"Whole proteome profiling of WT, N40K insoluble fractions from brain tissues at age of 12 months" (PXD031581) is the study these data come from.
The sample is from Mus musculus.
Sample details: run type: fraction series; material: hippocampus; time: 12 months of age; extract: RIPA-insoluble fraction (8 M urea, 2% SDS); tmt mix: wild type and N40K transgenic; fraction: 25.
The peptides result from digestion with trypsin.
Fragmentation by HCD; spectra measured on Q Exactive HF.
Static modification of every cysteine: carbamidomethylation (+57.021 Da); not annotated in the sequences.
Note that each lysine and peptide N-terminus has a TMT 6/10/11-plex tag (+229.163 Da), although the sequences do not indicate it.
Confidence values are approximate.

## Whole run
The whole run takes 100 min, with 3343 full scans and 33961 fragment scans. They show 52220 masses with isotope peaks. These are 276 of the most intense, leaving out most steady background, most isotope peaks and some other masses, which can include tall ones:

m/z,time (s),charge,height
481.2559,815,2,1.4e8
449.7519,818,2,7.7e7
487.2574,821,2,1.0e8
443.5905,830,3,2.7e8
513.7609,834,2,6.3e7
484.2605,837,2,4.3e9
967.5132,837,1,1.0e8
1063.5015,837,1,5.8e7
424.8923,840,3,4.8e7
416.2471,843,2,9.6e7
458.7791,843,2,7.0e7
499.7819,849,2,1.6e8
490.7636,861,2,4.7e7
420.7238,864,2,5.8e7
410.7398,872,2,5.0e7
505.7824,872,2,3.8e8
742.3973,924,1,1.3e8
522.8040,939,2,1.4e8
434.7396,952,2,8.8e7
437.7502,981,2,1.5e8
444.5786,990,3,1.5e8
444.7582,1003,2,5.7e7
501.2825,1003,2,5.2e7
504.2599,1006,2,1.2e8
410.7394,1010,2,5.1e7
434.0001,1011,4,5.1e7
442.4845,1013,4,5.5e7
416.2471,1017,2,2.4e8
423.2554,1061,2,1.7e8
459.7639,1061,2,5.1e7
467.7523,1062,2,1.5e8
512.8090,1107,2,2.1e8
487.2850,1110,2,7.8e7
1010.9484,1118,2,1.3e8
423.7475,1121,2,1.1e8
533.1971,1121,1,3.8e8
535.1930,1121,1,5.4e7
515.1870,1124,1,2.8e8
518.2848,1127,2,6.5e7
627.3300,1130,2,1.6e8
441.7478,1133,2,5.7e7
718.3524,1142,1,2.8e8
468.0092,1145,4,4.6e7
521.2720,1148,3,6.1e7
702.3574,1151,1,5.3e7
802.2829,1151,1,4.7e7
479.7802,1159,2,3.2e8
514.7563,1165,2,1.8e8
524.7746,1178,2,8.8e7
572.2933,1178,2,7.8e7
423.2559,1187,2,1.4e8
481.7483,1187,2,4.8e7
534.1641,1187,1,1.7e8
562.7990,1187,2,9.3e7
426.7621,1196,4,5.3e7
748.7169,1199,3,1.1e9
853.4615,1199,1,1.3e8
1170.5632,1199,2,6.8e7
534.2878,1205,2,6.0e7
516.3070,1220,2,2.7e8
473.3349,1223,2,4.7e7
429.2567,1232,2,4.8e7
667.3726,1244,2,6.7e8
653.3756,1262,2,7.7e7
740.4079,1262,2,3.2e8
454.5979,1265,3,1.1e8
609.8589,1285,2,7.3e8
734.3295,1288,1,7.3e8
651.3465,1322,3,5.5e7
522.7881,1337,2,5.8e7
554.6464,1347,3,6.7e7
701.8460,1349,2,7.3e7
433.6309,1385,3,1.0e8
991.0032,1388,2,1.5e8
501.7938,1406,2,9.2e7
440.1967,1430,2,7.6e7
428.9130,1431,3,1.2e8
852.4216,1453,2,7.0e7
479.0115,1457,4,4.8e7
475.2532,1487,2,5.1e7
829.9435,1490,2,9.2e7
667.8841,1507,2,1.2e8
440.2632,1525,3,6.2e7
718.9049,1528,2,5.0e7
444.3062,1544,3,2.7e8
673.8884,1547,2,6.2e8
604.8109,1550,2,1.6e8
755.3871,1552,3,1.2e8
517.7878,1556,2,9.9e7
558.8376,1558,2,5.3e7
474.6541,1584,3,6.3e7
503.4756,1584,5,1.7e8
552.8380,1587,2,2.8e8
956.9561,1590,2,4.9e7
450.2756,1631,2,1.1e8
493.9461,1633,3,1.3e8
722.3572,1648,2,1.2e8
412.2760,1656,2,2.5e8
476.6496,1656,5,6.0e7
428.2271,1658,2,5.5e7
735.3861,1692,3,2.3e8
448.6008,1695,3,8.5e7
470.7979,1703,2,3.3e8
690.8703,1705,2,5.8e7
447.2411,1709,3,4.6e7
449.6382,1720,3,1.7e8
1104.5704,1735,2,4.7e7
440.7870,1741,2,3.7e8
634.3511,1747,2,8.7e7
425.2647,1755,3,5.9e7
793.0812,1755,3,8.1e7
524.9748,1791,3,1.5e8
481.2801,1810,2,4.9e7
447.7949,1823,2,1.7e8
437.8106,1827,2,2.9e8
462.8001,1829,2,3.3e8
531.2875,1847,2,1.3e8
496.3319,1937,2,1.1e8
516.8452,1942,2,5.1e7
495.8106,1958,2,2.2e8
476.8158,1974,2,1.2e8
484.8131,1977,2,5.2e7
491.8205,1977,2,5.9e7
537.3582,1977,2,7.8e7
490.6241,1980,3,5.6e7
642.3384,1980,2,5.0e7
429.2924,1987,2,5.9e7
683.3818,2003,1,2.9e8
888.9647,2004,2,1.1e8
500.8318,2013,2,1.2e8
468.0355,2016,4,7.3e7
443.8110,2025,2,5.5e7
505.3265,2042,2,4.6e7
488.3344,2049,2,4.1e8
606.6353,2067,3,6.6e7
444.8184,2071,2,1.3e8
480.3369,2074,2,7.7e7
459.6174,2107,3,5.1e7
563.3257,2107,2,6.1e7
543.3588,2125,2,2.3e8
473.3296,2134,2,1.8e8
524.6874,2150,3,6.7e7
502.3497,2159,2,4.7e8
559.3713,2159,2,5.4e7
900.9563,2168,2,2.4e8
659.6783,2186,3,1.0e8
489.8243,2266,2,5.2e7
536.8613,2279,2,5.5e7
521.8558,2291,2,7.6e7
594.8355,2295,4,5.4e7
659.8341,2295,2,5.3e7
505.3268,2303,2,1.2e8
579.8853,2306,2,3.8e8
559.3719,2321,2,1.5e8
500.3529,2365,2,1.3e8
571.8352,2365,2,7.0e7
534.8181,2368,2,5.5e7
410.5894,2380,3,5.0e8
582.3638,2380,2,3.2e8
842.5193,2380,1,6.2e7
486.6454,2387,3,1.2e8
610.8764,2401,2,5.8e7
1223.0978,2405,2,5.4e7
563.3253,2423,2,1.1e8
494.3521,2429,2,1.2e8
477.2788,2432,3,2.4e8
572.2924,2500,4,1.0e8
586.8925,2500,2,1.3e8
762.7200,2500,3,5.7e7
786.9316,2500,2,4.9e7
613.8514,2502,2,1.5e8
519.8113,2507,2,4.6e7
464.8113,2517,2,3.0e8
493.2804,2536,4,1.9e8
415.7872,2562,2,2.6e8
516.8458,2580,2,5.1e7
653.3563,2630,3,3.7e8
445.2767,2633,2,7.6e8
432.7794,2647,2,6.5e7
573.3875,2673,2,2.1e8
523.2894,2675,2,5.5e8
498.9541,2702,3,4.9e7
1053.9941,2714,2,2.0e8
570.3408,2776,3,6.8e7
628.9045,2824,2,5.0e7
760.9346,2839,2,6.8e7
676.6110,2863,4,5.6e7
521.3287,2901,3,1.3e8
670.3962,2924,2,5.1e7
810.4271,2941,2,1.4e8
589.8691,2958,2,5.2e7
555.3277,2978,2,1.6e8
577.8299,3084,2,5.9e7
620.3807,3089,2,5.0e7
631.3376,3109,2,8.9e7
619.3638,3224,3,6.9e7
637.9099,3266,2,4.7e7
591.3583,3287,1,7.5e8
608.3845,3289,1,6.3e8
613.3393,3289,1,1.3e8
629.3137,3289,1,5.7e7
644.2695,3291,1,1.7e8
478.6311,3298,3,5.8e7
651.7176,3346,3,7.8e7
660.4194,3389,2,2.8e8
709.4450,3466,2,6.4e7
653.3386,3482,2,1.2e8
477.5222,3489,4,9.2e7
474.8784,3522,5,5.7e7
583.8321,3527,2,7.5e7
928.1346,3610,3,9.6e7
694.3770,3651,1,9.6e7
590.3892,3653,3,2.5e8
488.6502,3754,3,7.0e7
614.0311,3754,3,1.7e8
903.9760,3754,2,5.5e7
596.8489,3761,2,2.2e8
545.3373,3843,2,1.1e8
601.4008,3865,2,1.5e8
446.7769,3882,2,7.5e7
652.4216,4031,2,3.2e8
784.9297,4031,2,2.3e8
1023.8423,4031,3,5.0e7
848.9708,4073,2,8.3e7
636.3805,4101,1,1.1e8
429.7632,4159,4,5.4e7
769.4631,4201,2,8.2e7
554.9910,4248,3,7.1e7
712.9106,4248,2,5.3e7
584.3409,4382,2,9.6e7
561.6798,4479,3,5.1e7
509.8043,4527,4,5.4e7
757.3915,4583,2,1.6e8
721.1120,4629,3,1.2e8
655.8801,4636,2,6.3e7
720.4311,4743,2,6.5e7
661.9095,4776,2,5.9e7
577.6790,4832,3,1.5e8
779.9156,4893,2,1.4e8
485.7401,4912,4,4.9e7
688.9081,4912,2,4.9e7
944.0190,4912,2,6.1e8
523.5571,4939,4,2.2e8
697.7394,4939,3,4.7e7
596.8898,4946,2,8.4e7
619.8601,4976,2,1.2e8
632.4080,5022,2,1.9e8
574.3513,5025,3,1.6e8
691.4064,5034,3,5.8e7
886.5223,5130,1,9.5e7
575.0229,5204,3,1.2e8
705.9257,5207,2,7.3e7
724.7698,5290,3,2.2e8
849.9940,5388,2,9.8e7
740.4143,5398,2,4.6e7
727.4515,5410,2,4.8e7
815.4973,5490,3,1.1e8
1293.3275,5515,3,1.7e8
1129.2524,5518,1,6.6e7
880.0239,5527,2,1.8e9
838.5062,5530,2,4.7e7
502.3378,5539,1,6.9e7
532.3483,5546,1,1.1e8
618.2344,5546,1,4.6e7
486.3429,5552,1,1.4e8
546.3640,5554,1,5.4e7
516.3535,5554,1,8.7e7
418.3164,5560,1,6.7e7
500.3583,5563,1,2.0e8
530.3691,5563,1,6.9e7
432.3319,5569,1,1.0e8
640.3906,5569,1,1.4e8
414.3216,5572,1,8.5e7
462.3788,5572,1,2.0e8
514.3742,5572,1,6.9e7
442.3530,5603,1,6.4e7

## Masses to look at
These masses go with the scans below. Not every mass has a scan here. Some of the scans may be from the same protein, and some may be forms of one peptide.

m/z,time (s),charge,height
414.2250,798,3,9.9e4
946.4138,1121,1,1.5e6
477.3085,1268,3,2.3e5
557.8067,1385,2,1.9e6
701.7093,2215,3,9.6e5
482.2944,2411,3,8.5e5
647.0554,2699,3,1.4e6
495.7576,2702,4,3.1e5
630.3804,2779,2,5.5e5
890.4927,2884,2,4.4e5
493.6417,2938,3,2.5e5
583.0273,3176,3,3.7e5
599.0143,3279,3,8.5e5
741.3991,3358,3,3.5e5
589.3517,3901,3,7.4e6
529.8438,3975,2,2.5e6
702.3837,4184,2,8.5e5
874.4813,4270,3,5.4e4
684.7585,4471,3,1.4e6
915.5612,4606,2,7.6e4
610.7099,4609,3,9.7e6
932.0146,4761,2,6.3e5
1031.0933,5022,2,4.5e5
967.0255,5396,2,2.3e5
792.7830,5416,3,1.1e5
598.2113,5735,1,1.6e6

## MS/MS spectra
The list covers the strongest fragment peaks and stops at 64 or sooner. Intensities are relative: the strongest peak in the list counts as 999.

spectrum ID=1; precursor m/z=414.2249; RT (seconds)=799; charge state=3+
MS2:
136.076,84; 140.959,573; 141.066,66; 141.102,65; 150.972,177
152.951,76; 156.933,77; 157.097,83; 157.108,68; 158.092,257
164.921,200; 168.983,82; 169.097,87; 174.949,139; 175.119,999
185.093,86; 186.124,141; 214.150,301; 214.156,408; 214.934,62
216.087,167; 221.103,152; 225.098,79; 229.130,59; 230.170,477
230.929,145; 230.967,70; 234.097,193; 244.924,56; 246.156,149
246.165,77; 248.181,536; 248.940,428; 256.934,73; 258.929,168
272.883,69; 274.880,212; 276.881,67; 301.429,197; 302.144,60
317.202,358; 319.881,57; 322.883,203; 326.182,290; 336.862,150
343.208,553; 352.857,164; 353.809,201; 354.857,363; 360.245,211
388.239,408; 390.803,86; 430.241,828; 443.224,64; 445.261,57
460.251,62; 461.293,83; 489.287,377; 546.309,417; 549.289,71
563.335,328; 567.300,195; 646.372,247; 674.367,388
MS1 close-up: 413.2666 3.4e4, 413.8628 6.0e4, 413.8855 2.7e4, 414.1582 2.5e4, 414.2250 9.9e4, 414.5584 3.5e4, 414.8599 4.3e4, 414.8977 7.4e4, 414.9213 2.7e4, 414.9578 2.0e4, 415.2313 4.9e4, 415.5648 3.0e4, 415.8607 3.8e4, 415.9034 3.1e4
What each peak is: 175.119 is y1 +R | 246.156 is y2 +A | 343.208 is y3 +P | 430.241 is y4 +S | 567.300 is y5 +H | 317.202 is b1 +S | 388.239 is b2 +A | 489.287 is b3 +T | 546.309 is b4 +G | 674.367 is b5 +Q | 157.108 is y1-H2O | 158.092 is y1-NH3 | 229.130 is y2-NH3 | 326.182 is y3-NH3 | 549.289 is y5-H2O | 360.245 is a2 | 461.293 is a3 | 646.372 is a5 | 141.102 is PA-CO internal | 157.097 is SP-CO internal | 169.097 is PA internal | 185.093 is SP internal | 225.098 is HS internal | 230.170 is whole tag
Peptide call: SATGQHSPAR
Confidence in the match: near certain, 99%

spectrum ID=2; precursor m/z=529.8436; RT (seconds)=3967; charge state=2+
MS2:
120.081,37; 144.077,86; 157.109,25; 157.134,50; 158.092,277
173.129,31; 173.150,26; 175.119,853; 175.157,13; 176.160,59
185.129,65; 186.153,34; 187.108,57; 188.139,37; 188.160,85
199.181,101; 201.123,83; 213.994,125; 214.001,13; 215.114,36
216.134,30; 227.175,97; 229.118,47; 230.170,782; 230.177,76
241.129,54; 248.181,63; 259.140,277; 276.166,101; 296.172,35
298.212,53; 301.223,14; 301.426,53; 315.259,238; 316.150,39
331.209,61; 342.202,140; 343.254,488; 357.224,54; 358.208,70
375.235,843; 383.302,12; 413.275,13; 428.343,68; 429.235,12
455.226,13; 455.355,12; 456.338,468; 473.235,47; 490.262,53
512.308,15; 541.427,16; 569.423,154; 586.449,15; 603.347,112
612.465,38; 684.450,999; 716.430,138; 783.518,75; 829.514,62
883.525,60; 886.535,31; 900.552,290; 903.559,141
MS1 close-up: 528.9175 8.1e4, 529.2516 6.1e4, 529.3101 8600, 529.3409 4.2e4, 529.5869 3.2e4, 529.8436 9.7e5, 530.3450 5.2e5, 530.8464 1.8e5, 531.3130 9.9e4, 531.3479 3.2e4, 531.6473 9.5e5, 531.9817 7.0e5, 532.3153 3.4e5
What each peak is: 175.119 is y1 +R | 276.166 is y2 +T | 375.235 is y3 +V | 490.262 is y4 +D | 603.347 is y5 +I | 716.430 is y6 +I | 343.254 is b1 +L | 456.338 is b2 +I | 569.423 is b3 +I | 684.450 is b4 +D | 783.518 is b5 +V | 157.109 is y1-H2O | 158.092 is y1-NH3 | 259.140 is y2-NH3 | 357.224 is y3-H2O | 358.208 is y3-NH3 | 473.235 is y4-NH3 | 315.259 is a1 | 428.343 is a2 | 541.427 is a3 | 173.129 is VT-CO internal | 199.181 is II-CO internal | 201.123 is VT internal | 227.175 is II internal | 229.118 is ID internal | 316.150 is DVT internal | 342.202 is IID internal | 429.235 is IDVT internal | 230.170 is whole tag
Peptide call: LIIDVTR
Confidence in the match: near certain, 99%

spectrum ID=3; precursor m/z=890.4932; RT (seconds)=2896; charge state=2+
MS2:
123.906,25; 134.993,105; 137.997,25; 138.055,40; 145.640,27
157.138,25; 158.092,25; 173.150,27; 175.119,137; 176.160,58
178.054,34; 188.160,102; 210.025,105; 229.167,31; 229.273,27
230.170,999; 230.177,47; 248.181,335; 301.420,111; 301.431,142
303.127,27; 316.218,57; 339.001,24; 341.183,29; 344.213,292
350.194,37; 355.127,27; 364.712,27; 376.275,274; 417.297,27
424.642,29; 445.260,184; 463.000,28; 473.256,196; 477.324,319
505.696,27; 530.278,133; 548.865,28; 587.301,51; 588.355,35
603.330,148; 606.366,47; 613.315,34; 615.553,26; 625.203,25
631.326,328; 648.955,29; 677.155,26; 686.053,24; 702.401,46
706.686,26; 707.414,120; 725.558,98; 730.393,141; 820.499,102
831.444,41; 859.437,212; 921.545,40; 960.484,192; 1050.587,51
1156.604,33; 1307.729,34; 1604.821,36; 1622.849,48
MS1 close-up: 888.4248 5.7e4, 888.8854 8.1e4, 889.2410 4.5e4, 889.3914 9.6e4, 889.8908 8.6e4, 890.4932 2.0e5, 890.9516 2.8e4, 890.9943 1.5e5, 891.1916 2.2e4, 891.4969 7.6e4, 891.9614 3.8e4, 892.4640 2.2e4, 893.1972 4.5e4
What each peak is: 376.275 is y1 +K | 477.324 is y2 +T | 606.366 is y3 +E | 707.414 is y4 +T | 820.499 is y5 +L | 921.545 is y6 +T | 1050.587 is y7 +E | 1307.729 is y10 +GTV | 344.213 is b1 +N | 473.256 is b2 +E | 530.278 is b3 +G | 631.326 is b4 +T | 730.393 is b5 +V | 859.437 is b6 +E | 960.484 is b7 +T | 588.355 is y3-H2O | 613.315 is b4-H2O | 1156.604 is b9-H2O | 316.218 is a1 | 445.260 is a2 | 603.330 is a4 | 702.401 is a5 | 831.444 is a6 | 230.170 is whole tag
Peptide call: NEGTVETLTETK
Confidence in the match: near certain, 99%

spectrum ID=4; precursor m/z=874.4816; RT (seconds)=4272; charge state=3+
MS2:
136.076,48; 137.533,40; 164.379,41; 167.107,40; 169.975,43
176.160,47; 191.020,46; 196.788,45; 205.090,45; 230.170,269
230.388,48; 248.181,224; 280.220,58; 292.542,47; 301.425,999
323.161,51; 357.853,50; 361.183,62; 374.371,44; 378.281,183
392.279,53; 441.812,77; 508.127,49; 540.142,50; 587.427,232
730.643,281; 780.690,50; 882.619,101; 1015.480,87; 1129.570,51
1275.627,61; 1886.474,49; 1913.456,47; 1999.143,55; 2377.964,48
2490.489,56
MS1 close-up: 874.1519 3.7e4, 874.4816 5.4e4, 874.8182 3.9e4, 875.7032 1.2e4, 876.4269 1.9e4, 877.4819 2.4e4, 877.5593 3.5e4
What each peak is: 361.183 is y3 +GER | 587.427 is b1 +K | 392.279 is b3²⁺ +PV | 882.619 is b4 +V | 441.812 is b4²⁺ | 1015.480 is y9-CH4SO | 1275.627 is y11-CH4SO | 230.170 is whole tag
Peptide call: KPVVPSNTFLSNQM[+15.9949]LEGER isolated at M+1
Confidence in the match: toss-up, 45%
Other possibilities: KPVVP[+15.9949]SNTFLSNQMLEGER isolated at M+1 - long shot, 10%
Localization is not certain.

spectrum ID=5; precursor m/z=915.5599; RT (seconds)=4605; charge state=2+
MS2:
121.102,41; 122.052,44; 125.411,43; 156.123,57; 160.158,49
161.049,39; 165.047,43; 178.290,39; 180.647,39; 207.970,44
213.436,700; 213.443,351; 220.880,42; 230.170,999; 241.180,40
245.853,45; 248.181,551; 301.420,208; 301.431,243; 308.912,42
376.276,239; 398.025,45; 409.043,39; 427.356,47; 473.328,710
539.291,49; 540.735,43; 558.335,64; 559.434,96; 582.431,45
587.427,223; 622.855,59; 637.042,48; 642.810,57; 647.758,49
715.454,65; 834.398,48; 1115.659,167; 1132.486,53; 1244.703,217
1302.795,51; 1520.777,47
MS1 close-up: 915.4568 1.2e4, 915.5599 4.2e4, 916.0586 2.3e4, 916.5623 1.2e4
What each peak is: 376.276 is y1 +K | 473.328 is y2 +P | 715.454 is y4 +EL | 587.427 is b1 +K | 1115.659 is b5 | 558.335 is b5²⁺ | 1244.703 is b6 +E | 622.855 is b6²⁺ | 559.434 is a1 | 230.170 is whole tag
Peptide call: KWNLDELPK
Confidence in the match: near certain, 98%

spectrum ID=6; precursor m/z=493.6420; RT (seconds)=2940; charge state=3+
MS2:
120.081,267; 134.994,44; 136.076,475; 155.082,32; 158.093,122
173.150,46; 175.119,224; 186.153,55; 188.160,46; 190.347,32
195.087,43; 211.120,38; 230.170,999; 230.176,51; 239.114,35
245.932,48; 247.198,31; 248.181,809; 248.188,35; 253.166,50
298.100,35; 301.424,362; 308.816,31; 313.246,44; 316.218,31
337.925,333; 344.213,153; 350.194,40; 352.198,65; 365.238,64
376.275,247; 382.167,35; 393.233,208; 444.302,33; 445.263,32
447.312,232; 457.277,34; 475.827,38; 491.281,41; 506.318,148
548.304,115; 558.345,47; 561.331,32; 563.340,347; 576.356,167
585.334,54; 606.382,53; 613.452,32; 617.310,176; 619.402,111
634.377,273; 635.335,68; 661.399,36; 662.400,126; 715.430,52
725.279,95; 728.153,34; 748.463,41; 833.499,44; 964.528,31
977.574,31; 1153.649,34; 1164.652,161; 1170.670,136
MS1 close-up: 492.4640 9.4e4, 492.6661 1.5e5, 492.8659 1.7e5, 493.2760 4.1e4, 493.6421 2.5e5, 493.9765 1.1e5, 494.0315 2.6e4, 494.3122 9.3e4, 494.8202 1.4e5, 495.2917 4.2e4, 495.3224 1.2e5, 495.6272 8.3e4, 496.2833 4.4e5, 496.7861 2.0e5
What each peak is: 376.275 is y1 +K | 447.312 is y2 +A | 576.356 is y3 +E | 393.233 is b1 +Y | 506.318 is b2 +L | 563.340 is b3 +G | 634.377 is b4 +A | 558.345 is y3-H2O | 715.430 is y4-NH3 | 365.238 is a1 | 606.382 is a4 | 136.076 is Imm-Y | 230.170 is whole tag
Peptide call: YLGALREAK
Confidence in the match: near certain, 99%

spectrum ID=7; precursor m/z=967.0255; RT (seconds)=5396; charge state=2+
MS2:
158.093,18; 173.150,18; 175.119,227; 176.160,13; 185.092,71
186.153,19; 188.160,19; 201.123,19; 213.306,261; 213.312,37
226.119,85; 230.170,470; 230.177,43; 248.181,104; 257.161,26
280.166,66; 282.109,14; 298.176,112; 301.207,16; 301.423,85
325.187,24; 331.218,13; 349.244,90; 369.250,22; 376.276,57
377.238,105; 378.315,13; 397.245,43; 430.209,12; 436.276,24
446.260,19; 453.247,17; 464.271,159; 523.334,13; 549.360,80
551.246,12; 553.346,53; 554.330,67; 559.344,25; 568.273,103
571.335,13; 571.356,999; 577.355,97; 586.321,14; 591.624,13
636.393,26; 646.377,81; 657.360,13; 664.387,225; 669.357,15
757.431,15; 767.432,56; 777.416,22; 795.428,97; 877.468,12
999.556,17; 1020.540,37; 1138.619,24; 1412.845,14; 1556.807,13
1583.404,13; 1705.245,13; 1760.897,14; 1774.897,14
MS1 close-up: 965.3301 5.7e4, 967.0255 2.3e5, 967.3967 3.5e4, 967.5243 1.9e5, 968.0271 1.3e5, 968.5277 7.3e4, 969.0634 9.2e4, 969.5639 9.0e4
What each peak is: 175.119 is y1 +R | 571.356 is y5 | 1138.619 is y10 | 1556.807 is y14 | 377.238 is b1 +F | 464.271 is b2 +S | 577.355 is b3 +L | 664.387 is b4 +S | 795.428 is b5 +M | 1020.540 is b7 +PQ | 158.093 is y1-NH3 | 257.161 is y2-NH3 | 553.346 is y5-H2O | 554.330 is y5-NH3 | 669.357 is y6-NH3 | 446.260 is b2-H2O | 559.344 is b3-H2O | 646.377 is b4-H2O | 777.416 is b5-H2O | 349.244 is a1 | 436.276 is a2 | 549.360 is a3 | 636.393 is a4 | 767.432 is a5 | 185.092 is PS internal | 201.123 is SL internal | 226.119 is PQ internal | 280.166 is PSL-H2O internal | 298.176 is PSL internal | 325.187 is PQV internal | 397.245 is PSLV internal | 453.247 is PQVQ internal | 568.273 is PQVQD internal | 230.170 is whole tag
Peptide call: FSLSMPQVQDPSLVR
Confidence in the match: near certain, 99%

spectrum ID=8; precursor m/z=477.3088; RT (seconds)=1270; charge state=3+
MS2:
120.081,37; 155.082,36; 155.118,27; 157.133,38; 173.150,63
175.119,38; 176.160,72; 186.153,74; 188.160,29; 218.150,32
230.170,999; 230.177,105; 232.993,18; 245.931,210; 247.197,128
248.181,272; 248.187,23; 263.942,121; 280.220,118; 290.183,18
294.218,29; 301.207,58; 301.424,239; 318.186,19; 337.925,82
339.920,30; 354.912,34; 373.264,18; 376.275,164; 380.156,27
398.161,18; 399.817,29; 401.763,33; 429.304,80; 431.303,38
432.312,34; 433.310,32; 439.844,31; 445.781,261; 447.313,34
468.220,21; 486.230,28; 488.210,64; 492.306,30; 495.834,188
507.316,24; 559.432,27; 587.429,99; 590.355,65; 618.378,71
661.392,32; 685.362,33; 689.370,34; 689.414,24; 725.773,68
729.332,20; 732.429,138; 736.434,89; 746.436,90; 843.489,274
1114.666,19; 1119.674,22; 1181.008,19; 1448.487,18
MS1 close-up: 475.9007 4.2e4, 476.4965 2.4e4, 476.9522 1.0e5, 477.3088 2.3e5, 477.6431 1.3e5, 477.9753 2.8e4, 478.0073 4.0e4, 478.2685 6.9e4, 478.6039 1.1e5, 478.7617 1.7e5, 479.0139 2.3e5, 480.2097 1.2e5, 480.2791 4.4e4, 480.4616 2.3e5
What each peak is: 376.275 is y1 +K | 447.313 is y2 +A | 618.378 is y4 +GN | 689.414 is y5 +A | 746.436 is y6 +G | 843.489 is y7 +P | 587.429 is b1 +K | 294.218 is b1²⁺ | 492.306 is b6²⁺ | 429.304 is y2-H2O | 559.432 is a1 | 230.170 is whole tag
Peptide call: KPGAGNAK
Confidence in the match: near certain, 99%

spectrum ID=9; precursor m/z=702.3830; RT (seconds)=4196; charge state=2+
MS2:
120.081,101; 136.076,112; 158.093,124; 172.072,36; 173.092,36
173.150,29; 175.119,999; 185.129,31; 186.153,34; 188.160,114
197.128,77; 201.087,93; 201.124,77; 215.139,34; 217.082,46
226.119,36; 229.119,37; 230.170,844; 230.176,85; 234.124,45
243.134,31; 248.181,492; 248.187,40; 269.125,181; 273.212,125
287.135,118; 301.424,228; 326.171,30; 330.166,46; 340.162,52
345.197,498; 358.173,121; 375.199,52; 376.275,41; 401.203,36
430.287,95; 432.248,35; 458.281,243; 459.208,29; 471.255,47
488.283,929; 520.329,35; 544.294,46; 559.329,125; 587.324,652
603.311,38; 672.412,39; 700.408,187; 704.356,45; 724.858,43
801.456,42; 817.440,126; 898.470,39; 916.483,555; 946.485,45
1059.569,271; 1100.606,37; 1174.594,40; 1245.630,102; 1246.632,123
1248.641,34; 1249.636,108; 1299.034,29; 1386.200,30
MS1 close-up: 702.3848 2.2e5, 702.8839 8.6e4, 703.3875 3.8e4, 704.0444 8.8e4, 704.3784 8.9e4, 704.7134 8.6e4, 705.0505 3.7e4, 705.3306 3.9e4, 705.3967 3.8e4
What each peak is: 175.119 is y1 +R | 375.199 is y3 +AE | 488.283 is y4 +L | 603.311 is y5 +D | 704.356 is y6 +T | 817.440 is y7 +L | 946.485 is y8 +E | 1059.569 is y9 +L | 345.197 is b1 +D | 458.281 is b2 +L | 587.324 is b3 +E | 700.408 is b4 +L | 801.456 is b5 +T | 916.483 is b6 +D | 1100.606 is b8 +LA | 158.093 is y1-NH3 | 287.135 is y2-NH3 | 358.173 is y3-NH3 | 471.255 is y4-NH3 | 898.470 is b6-H2O | 430.287 is a2 | 559.329 is a3 | 672.412 is a4 | 173.092 is AE-CO internal | 185.129 is LA internal | 197.128 is LT-H2O internal | 201.087 is AE internal | 201.124 is DL-CO internal | 215.139 is LT internal | 217.082 is TD internal | 229.119 is DL internal | 243.134 is LE internal | 330.166 is LTD internal | 401.203 is TDLA internal | 459.208 is ELTD internal | 230.170 is whole tag
Peptide call: DLELTDLAER
Confidence in the match: near certain, 99%

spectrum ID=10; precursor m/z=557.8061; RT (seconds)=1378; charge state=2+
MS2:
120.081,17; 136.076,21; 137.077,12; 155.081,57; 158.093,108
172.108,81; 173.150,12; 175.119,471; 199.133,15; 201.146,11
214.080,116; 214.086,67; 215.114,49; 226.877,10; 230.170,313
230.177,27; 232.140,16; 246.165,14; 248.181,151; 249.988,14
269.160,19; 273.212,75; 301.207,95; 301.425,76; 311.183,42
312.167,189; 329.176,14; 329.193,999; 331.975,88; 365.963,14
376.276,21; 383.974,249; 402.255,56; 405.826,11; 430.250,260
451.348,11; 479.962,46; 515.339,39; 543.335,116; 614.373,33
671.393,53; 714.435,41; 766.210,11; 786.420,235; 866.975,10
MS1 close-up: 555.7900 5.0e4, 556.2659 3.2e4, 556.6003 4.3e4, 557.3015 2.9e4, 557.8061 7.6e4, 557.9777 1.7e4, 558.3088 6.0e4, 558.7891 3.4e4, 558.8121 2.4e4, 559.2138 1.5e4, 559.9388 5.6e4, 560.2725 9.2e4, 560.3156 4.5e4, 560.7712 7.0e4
What each peak is: 175.119 is y1 +R | 232.140 is y2 +G | 329.193 is y3 +P | 301.207 is b1 +A | 430.250 is b2 +E | 543.335 is b3 +L | 614.373 is b4 +A | 671.393 is b5 +G | 786.420 is b6 +D | 158.093 is y1-NH3 | 215.114 is y2-NH3 | 311.183 is y3-H2O | 312.167 is y3-NH3 | 273.212 is a1 | 402.255 is a2 | 515.339 is a3 | 155.081 is PG internal | 230.170 is whole tag
Peptide call: AELAGDPGR
Confidence in the match: near certain, 99%

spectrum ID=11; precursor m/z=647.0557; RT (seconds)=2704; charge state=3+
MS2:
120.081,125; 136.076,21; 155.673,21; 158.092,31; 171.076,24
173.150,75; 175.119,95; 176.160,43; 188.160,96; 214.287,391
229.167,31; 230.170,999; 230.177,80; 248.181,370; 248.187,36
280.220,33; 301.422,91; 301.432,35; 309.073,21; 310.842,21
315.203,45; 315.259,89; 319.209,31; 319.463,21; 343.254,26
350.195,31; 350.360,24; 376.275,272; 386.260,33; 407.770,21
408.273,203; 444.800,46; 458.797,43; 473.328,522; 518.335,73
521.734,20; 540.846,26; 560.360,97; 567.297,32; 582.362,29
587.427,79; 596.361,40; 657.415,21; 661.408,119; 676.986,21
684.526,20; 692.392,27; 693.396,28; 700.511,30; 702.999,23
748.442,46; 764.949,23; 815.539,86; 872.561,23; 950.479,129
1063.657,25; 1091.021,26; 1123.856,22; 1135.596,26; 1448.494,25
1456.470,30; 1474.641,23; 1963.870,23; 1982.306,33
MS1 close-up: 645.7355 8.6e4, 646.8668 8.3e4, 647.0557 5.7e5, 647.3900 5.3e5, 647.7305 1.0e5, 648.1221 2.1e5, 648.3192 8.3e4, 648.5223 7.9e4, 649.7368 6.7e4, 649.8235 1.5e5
What each peak is: 376.275 is y1 +K | 473.328 is y2 +P | 560.360 is y3 +S | 661.408 is y4 +T | 748.442 is y5 +S | 587.427 is b1 +K | 700.511 is b2 +L | 815.539 is b3 +D | 408.273 is b3²⁺ | 458.797 is b4²⁺ +T | 1063.657 is b5 +F | 596.361 is b6²⁺ +Q | 120.081 is Imm-F | 230.170 is whole tag
Peptide call: KLDTFQSTSPK
Confidence in the match: near certain, 99%

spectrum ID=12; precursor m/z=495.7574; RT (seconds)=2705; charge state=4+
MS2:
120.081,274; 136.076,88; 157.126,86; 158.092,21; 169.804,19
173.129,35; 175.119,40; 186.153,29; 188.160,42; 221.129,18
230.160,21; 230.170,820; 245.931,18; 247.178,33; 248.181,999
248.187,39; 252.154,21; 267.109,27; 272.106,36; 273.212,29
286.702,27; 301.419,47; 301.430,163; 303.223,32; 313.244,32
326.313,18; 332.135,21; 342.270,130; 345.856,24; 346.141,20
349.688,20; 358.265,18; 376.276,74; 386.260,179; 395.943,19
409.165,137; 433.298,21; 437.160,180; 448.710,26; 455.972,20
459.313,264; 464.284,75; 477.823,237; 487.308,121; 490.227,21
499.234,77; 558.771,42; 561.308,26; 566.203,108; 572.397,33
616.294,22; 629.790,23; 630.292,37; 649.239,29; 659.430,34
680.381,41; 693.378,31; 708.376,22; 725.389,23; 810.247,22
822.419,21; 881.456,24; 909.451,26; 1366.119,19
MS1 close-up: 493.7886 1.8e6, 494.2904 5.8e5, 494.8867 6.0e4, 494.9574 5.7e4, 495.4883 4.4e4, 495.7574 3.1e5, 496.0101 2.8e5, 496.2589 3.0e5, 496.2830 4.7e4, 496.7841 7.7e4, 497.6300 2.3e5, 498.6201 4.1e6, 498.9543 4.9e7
What each peak is: nothing assigned
Peptide call: no reliable match

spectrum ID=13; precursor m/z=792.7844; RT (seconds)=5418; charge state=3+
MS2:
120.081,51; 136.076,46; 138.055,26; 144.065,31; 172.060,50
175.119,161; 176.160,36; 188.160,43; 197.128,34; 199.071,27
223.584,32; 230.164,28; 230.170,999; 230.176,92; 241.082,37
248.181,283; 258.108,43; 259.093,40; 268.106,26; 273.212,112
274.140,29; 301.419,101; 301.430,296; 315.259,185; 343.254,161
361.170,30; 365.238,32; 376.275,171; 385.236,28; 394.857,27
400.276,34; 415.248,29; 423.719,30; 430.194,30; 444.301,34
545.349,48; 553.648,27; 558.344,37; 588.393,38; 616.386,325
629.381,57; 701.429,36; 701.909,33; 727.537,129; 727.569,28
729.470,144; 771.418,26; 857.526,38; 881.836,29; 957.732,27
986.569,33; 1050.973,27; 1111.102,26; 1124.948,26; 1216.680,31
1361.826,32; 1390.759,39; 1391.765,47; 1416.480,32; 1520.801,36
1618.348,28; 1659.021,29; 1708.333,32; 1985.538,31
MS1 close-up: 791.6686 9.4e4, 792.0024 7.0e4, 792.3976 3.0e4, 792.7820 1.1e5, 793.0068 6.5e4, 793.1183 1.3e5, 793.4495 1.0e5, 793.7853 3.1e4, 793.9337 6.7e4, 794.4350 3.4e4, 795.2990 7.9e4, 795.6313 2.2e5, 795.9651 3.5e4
What each peak is: 175.119 is y1 +R | 1390.759 is y10 | 343.254 is b1 +L | 444.301 is b2 +T | 545.349 is b3 +T | 616.386 is b4 +A | 729.470 is b5 +L | 857.526 is b6 +Q | 986.569 is b7 +E | 701.429 is y3-NH3 | 415.248 is y4-NH3²⁺ | 315.259 is a1 | 588.393 is a4 | 274.140 is TTA internal | 230.170 is whole tag | 1391.765 is y10 13C
Peptide call: LTTALQESAASVEQWKR
Confidence in the match: near certain, 99%

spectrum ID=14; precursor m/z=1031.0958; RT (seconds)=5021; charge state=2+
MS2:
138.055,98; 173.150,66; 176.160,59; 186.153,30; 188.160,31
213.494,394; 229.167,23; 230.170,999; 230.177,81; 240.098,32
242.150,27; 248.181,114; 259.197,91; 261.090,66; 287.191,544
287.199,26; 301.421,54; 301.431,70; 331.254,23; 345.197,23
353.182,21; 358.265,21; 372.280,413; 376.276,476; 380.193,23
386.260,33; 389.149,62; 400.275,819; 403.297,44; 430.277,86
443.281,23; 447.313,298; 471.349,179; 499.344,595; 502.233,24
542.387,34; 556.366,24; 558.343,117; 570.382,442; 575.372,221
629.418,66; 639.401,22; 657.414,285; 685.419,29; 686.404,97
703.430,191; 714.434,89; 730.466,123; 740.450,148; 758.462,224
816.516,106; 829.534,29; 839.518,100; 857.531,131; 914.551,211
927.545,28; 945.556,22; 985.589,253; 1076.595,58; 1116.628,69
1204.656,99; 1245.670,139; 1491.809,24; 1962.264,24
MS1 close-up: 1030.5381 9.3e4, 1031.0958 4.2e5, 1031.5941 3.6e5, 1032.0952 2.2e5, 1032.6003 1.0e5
What each peak is: 376.276 is y1 +K | 447.313 is y2 +A | 575.372 is y3 +Q | 703.430 is y4 +Q | 816.516 is y5 +I | 945.556 is y6 +E | 1076.595 is y7 +M | 1204.656 is y9 +GA | 1491.809 is y12 +STV | 287.191 is b1 +G | 400.275 is b2 +L | 499.344 is b3 +V | 570.382 is b4 +A | 657.414 is b5 +S | 758.462 is b6 +T | 857.531 is b7 +V | 914.551 is b8 +G | 985.589 is b9 +A | 1116.628 is b10 +M | 1245.670 is b11 +E | 358.265 is y1-H2O | 558.343 is y3-NH3 | 685.419 is y4-H2O | 686.404 is y4-NH3 | 927.545 is y6-H2O | 639.401 is b5-H2O | 740.450 is b6-H2O | 839.518 is b7-H2O | 259.197 is a1 | 372.280 is a2 | 471.349 is a3 | 542.387 is a4 | 629.418 is a5 | 730.466 is a6 | 829.534 is a7 | 242.150 is IQ internal | 261.090 is ME internal | 389.149 is GAME internal | 502.233 is MEIQ internal | 230.170 is whole tag
Peptide call: GLVASTVGAMEIQQAK
Confidence in the match: near certain, 99%

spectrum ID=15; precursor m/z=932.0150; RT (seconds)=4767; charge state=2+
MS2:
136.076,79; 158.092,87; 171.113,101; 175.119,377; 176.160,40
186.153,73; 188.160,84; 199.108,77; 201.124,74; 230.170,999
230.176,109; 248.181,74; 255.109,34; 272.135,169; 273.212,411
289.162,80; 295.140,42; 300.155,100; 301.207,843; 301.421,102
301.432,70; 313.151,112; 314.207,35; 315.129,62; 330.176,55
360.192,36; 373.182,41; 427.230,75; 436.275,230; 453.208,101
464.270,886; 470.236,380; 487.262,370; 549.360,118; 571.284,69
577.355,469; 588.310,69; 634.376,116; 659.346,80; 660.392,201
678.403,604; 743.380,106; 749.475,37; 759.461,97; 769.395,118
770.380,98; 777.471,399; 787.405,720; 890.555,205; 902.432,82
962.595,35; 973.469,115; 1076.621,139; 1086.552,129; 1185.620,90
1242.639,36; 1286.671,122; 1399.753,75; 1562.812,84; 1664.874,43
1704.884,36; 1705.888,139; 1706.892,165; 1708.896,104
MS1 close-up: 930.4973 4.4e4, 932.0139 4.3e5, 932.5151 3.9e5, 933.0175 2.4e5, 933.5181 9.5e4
What each peak is: 175.119 is y1 +R | 289.162 is y2 +N | 487.262 is y4 +PT | 588.310 is y5 +T | 659.346 is y6 +A | 787.405 is y7 +Q | 902.432 is y8 +D | 973.469 is y9 +A | 1086.552 is y10 +L | 1185.620 is y11 +V | 1286.671 is y12 +T | 1399.753 is y13 +L | 1562.812 is y14 +Y | 301.207 is b1 +A | 464.270 is b2 +Y | 577.355 is b3 +L | 678.403 is b4 +T | 777.471 is b5 +V | 890.555 is b6 +L | 1076.621 is b8 +AD | 158.092 is y1-NH3 | 272.135 is y2-NH3 | 373.182 is y3-NH3 | 470.236 is y4-NH3 | 571.284 is y5-NH3 | 769.395 is y7-H2O | 770.380 is y7-NH3 | 660.392 is b4-H2O | 759.461 is b5-H2O | 273.212 is a1 | 436.275 is a2 | 549.360 is a3 | 749.475 is a5 | 171.113 is TP-CO internal | 199.108 is TP internal | 201.124 is TV internal | 295.140 is PTN-H2O internal | 300.155 is LAD internal | 313.151 is PTN internal | 314.207 is LTV internal | 315.129 is ADQ internal | 136.076 is Imm-Y | 230.170 is whole tag
Peptide call: AYLTVLADQATPTNR
Confidence in the match: near certain, 99%

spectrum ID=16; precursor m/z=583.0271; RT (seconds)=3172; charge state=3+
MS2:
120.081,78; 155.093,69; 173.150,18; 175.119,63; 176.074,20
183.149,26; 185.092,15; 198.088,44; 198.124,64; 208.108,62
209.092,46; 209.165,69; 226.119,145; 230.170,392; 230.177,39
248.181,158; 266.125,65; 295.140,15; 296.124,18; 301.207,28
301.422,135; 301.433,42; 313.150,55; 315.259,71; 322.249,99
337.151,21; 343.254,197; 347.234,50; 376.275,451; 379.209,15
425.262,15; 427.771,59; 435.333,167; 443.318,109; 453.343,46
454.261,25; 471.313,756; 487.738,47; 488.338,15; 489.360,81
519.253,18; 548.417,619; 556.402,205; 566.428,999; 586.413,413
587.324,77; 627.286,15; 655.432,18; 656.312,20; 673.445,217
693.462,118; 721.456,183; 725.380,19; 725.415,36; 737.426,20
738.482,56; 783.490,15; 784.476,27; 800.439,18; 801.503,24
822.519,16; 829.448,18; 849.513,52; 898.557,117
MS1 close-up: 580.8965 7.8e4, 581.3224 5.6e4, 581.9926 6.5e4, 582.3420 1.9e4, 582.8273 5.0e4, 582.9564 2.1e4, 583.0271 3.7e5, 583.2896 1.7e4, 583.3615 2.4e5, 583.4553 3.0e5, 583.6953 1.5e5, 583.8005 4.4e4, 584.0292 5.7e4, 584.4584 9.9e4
What each peak is: 376.275 is y1 +K | 489.360 is y2 +L | 586.413 is y3 +P | 673.445 is y4 +S | 801.503 is y5 +Q | 898.557 is y6 +P | 343.254 is b1 +L | 471.313 is b2 +Q | 721.456 is b4 +IH | 849.513 is b5 +Q | 425.262 is b5²⁺ | 655.432 is y4-H2O | 783.490 is y5-H2O | 784.476 is y5-NH3 | 315.259 is a1 | 443.318 is a2 | 556.402 is a3 | 693.462 is a4 | 185.092 is SP internal | 198.124 is QP-CO internal | 226.119 is QP internal | 266.125 is HQ internal | 295.140 is PQS-H2O internal | 313.150 is PQS internal | 379.209 is QIH internal | 230.170 is whole tag
Peptide call: LQIHQPQSPLK
Confidence in the match: near certain, 99%

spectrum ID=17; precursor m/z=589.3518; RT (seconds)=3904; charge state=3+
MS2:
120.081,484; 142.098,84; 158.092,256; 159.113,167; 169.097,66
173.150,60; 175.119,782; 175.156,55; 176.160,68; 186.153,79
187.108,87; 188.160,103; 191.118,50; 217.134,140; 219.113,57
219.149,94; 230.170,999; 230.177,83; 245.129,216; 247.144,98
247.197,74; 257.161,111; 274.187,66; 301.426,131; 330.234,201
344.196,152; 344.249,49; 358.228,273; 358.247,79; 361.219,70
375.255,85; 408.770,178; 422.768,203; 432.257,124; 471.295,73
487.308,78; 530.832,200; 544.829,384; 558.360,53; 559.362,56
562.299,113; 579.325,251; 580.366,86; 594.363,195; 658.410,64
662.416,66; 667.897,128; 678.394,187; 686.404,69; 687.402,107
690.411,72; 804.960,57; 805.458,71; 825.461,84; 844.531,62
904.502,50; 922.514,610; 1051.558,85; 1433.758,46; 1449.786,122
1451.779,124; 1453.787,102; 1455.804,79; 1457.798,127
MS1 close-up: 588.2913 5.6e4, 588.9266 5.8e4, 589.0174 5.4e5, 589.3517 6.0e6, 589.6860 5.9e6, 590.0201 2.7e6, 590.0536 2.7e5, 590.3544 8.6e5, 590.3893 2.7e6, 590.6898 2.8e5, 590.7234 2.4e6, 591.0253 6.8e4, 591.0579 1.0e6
What each peak is: 175.119 is y1 +R | 274.187 is y2 +V | 361.219 is y3 +S | 432.257 is y4 +A | 579.325 is y5 +F | 678.394 is y6 +V | 825.461 is y7 +F | 922.514 is y8 +P | 1051.558 is y9 +E | 358.228 is b1 +Q | 358.247 is b2²⁺ +K | 844.531 is b3 +E | 422.768 is b3²⁺ | 471.295 is b4²⁺ +P | 544.829 is b5²⁺ +F | 594.363 is b6²⁺ +V | 667.897 is b7²⁺ +F | 158.092 is y1-NH3 | 257.161 is y2-NH3 | 344.196 is y3-NH3 | 562.299 is y5-NH3 | 904.502 is y8-H2O | 330.234 is a1 | 159.113 is SV-CO internal | 169.097 is SV-H2O internal | 187.108 is SV internal | 191.118 is FA-CO internal | 217.134 is PF-CO internal | 219.113 is FA internal | 219.149 is FV-CO internal | 245.129 is PF internal | 247.144 is FV internal | 487.308 is KE internal | 120.081 is Imm-F | 230.170 is whole tag
Peptide call: QKEPFVFASVR
Confidence in the match: near certain, 99%

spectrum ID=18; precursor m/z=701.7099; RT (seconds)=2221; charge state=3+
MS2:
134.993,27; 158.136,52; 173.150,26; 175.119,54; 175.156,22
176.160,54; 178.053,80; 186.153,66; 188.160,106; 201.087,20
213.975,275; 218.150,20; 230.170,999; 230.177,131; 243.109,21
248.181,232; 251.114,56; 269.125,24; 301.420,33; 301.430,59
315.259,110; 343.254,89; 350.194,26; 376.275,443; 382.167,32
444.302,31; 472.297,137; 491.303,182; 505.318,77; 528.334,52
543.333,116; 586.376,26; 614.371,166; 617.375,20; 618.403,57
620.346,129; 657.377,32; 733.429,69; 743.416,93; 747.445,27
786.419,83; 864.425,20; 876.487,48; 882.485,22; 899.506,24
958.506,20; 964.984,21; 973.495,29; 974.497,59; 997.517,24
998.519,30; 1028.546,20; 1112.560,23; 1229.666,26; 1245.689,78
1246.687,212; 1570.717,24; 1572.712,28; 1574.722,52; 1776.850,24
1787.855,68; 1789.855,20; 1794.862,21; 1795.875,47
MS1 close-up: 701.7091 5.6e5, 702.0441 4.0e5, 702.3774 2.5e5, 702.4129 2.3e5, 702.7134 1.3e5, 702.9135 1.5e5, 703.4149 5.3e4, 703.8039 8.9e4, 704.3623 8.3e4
What each peak is: 376.275 is y1 +K | 491.303 is y2 +D | 620.346 is y3 +E | 733.429 is y4 +L | 343.254 is b1 +L | 472.297 is b2 +E | 543.333 is b3 +A | 614.371 is b4 +A | 743.416 is b5 +E | 899.506 is b6 +R | 864.425 is b13²⁺ | 958.506 is y6-NH3 | 882.485 is b6-NH3 | 997.517 is b7-NH3 | 315.259 is a1 | 444.302 is a2 | 586.376 is a4 | 230.170 is whole tag | 998.519 is b7-NH3 13C
Peptide call: LEAAERDNQNLEDK
Confidence in the match: near certain, 99%

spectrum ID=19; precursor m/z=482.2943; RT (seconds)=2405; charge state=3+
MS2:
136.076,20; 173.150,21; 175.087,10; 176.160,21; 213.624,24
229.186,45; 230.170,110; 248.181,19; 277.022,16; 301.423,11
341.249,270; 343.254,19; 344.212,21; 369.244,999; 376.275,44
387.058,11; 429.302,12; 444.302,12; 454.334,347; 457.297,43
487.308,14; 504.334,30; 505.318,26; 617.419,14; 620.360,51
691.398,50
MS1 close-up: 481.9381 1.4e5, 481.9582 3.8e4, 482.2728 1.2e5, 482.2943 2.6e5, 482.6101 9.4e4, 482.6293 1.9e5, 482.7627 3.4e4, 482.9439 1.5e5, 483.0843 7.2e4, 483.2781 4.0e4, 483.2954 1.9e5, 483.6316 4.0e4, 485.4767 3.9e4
What each peak is: 376.275 is y1 +K | 504.334 is y2 +Q | 617.419 is y3 +I | 344.212 is b1 +N | 457.297 is b2 +L | 620.360 is b3 +Y | 691.398 is b4 +A | 487.308 is y2-NH3 | 429.302 is a2 | 136.076 is Imm-Y | 230.170 is whole tag
Peptide call: NLYAHIQK
Confidence in the match: very likely, 90%

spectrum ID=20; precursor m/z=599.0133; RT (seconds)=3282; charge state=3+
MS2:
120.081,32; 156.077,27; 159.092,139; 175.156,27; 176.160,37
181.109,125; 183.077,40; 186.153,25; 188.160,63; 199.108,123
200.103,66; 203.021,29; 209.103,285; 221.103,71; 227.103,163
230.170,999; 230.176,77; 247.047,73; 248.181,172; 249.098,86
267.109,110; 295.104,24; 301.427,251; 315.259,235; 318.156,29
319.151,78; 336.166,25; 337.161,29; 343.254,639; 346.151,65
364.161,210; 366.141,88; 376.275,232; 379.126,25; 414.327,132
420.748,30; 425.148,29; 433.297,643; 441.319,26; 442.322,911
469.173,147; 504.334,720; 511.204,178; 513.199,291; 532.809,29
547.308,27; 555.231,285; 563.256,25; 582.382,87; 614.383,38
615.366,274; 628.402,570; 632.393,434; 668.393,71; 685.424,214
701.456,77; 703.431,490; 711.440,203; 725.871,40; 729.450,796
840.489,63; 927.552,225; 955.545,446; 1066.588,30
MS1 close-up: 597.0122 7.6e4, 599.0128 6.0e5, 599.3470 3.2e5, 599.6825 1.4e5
What each peak is: 376.275 is y1 +K | 433.297 is y2 +G | 504.334 is y3 +A | 632.393 is y4 +Q | 703.431 is y5 +A | 840.489 is y6 +H | 420.748 is y6²⁺ | 1066.588 is y8 +PE | 343.254 is b1 +L | 442.322 is b2 +V | 628.402 is b3 +W | 729.450 is b4 +T | 955.545 is b6 +PE | 614.383 is y4-H2O | 615.366 is y4-NH3 | 711.440 is b4-H2O | 315.259 is a1 | 414.327 is a2 | 701.456 is a4 | 927.552 is a6 | 181.109 is HA-CO internal | 199.108 is TP internal | 200.103 is AQ internal | 209.103 is HA internal | 227.103 is PE internal | 249.098 is EH-H2O internal | 267.109 is EH internal | 337.161 is HAQ internal | 346.151 is PEH-H2O internal | 364.161 is PEH internal | 563.256 is PEHAQ internal | 159.092 is Imm-W | 230.170 is whole tag
Peptide call: LVWTPEHAQAGK
Confidence in the match: near certain, 99%

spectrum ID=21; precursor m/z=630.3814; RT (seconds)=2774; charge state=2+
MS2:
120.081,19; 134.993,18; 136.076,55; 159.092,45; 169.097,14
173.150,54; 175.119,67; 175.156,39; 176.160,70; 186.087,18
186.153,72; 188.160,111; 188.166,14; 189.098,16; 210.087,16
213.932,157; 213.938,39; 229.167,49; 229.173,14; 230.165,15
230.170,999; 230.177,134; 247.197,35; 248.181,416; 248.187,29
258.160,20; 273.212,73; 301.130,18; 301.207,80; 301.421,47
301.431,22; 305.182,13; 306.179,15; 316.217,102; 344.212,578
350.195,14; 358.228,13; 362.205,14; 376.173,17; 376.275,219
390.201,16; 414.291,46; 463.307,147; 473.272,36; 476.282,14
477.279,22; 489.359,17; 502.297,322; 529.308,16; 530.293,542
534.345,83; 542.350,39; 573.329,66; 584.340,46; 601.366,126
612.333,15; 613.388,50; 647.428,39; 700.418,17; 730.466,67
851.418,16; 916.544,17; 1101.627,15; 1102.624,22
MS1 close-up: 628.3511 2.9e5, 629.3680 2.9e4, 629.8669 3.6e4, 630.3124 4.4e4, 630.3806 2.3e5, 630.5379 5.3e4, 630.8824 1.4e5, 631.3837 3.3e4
What each peak is: 376.275 is y1 +K | 463.307 is y2 +S | 534.345 is y3 +A | 730.466 is y5 +VP | 916.544 is y6 +W | 344.212 is b1 +N | 530.293 is b2 +W | 613.388 is y4-H2O | 612.333 is b3-NH3 | 316.217 is a1 | 502.297 is a2 | 601.366 is a3 | 169.097 is PA internal | 159.092 is Imm-W | 230.170 is whole tag
Peptide call: NWVPASK
Confidence in the match: very likely, 95%

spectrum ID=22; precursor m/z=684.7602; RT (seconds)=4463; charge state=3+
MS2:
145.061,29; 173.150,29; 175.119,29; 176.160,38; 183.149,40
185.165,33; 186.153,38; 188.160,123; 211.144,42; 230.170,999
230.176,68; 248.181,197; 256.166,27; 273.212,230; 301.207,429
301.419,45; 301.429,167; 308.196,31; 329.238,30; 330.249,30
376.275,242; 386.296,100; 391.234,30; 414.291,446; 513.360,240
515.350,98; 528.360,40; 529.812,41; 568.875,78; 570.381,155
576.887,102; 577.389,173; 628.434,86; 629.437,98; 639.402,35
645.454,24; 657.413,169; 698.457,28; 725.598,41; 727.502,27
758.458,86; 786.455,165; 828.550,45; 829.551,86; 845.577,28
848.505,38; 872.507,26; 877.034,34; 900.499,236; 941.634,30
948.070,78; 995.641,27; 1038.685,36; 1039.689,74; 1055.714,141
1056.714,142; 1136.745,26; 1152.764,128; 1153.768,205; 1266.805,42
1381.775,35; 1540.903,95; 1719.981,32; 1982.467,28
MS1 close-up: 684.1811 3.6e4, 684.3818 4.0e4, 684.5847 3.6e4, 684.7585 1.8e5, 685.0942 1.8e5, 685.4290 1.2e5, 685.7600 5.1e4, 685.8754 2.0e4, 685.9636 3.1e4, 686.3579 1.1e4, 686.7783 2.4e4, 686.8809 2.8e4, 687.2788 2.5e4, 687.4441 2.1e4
What each peak is: 376.275 is y1 +K | 845.577 is y5 | 1055.714 is y7 +PL | 528.360 is y7²⁺ | 1152.764 is y8 +P | 576.887 is y8²⁺ | 1266.805 is y9 +N | 301.207 is b1 +A | 414.291 is b2 +L | 513.360 is b3 +V | 570.381 is b4 +G | 657.413 is b5 +S | 786.455 is b6 +E | 900.499 is b7 +N | 515.350 is y2-NH3 | 628.434 is y3-NH3 | 727.502 is y4-NH3 | 828.550 is y5-NH3 | 941.634 is y6-NH3 | 1038.685 is y7-NH3 | 639.402 is b5-H2O | 273.212 is a1 | 386.296 is a2 | 758.458 is a6 | 872.507 is a7 | 145.061 is GS internal | 183.149 is PL-CO internal | 211.144 is PL internal | 308.196 is PPL internal | 230.170 is whole tag | 1056.714 is y7 13C
Peptide call: ALVGSENPPLTVIRK
Confidence in the match: near certain, 99%

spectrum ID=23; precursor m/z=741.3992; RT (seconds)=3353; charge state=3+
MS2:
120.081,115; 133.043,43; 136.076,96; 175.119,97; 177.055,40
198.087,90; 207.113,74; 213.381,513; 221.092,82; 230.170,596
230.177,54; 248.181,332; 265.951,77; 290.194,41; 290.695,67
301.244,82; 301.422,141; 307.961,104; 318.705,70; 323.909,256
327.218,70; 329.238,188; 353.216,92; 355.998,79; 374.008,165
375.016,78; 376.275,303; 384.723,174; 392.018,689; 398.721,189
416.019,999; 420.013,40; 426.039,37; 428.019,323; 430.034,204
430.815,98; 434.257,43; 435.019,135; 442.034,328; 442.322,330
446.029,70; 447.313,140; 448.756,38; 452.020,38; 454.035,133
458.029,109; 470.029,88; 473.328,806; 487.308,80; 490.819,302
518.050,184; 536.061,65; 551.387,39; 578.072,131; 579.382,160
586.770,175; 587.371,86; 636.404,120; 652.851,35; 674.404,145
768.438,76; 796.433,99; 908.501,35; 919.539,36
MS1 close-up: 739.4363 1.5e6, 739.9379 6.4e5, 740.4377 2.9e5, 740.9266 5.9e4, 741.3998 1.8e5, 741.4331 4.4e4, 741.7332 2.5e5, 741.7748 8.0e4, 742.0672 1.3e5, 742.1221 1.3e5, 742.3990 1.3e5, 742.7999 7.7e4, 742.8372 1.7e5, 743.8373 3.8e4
What each peak is: 376.275 is y1 +K | 473.328 is y2 +P | 587.371 is y3 +N | 674.404 is y4 +S | 908.501 is y6 +SF | 329.238 is b1 +V | 442.322 is b2 +L | 579.382 is b3 +H | 290.194 is b3²⁺ | 636.404 is b4 +G | 318.705 is b4²⁺ | 796.433 is b5 +C | 398.721 is b5²⁺ | 301.244 is a1 | 551.387 is a3 | 768.438 is a5 | 120.081 is Imm-F | 133.043 is Imm-C(cam) | 136.076 is Imm-Y | 230.170 is whole tag
Peptide call: VLHGCVYGAQSFSNPK
Confidence in the match: near certain, 99%

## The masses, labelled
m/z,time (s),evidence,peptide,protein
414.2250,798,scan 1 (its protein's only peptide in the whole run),SATGQHSPAR,Ccdc92 (rests on one peptide)
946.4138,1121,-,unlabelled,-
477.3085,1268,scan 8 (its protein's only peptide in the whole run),KPGAGNAK,Grm1 (rests on one peptide)
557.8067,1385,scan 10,AELAGDPGR,Trappc14
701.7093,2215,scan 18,LEAAERDNQNLEDK,Homer2
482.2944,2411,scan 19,NLYAHIQK,Ptprf
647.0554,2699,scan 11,KLDTFQSTSPK,Ddx24
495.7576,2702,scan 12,unlabelled,-
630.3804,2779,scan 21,NWVPASK,Homer2
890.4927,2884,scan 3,NEGTVETLTETK,Ddx24
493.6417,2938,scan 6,YLGALREAK,Ncdn
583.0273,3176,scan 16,LQIHQPQSPLK,Ralgapa1
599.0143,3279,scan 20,LVWTPEHAQAGK,Trappc14
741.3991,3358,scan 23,VLHGCVYGAQSFSNPK,Ralgapa1
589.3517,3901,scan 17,QKEPFVFASVR,Ncdn
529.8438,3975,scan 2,LIIDVTR,Iqgap2
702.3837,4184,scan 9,DLELTDLAER,Nfasc
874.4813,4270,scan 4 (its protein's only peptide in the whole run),KPVVPSNTFLSNQM[+15.9949]LEGER isolated at M+1 (only a guess),"Dhx57, if the peptide is right (rests on one peptide)"
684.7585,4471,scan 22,ALVGSENPPLTVIRK,Iqgap2
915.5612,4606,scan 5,KWNLDELPK,Ddx5
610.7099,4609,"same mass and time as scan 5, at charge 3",KWNLDELPK,Ddx5
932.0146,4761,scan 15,AYLTVLADQATPTNR,Nfasc
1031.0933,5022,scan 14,GLVASTVGAMEIQQAK,Arhgef10
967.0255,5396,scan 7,FSLSMPQVQDPSLVR,Ptprf
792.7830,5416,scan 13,LTTALQESAASVEQWKR,Homer2
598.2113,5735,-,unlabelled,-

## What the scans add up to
- Scans 2 and 22: 2 peptides of Ras GTPase-activating-like protein IQGAP2 (Iqgap2, Q3UQ44). These scans cover residues 772-786 and 1306-1312 of its 1575 residues.
- Scans 3 and 11: 2 peptides of ATP-dependent RNA helicase DDX24 (Ddx24, Q9ESV0). These scans cover residues 162-172 and 556-567 of its 857 residues.
- Scans 6 and 17: 2 peptides of Neurochondrin (Ncdn, Q9Z0E0). These scans cover residues 39-47 and 387-397 of its 729 residues.
- Scans 7 and 19: 2 peptides of Receptor-type tyrosine-protein phosphatase F (Ptprf, F6Y3V0). These scans cover residues 489-503 and 1003-1010 of its 1291 residues.
- Scans 9 and 15: 2 peptides of Neurofascin (Nfasc, Q810U3). These scans cover residues 605-619 and 633-642 of its 1240 residues.
- Scans 10 and 20: 2 peptides of Trafficking protein particle complex subunit 14 (Trappc14, Q3UTZ3). These scans cover residues 20-28 and 404-415 of its 580 residues.
- Scans 13, 18 and 21: 3 peptides of Homer protein homolog 2 (Homer2, Q9QWW1). These scans cover residues 23-29, 197-213 and 291-304 of its 354 residues.
- Scans 16 and 23: 2 peptides of Ral GTPase-activating protein subunit alpha-1 (Ralgapa1, Q6GYP7). These scans cover residues 1349-1359 and 1431-1446 of its 2035 residues.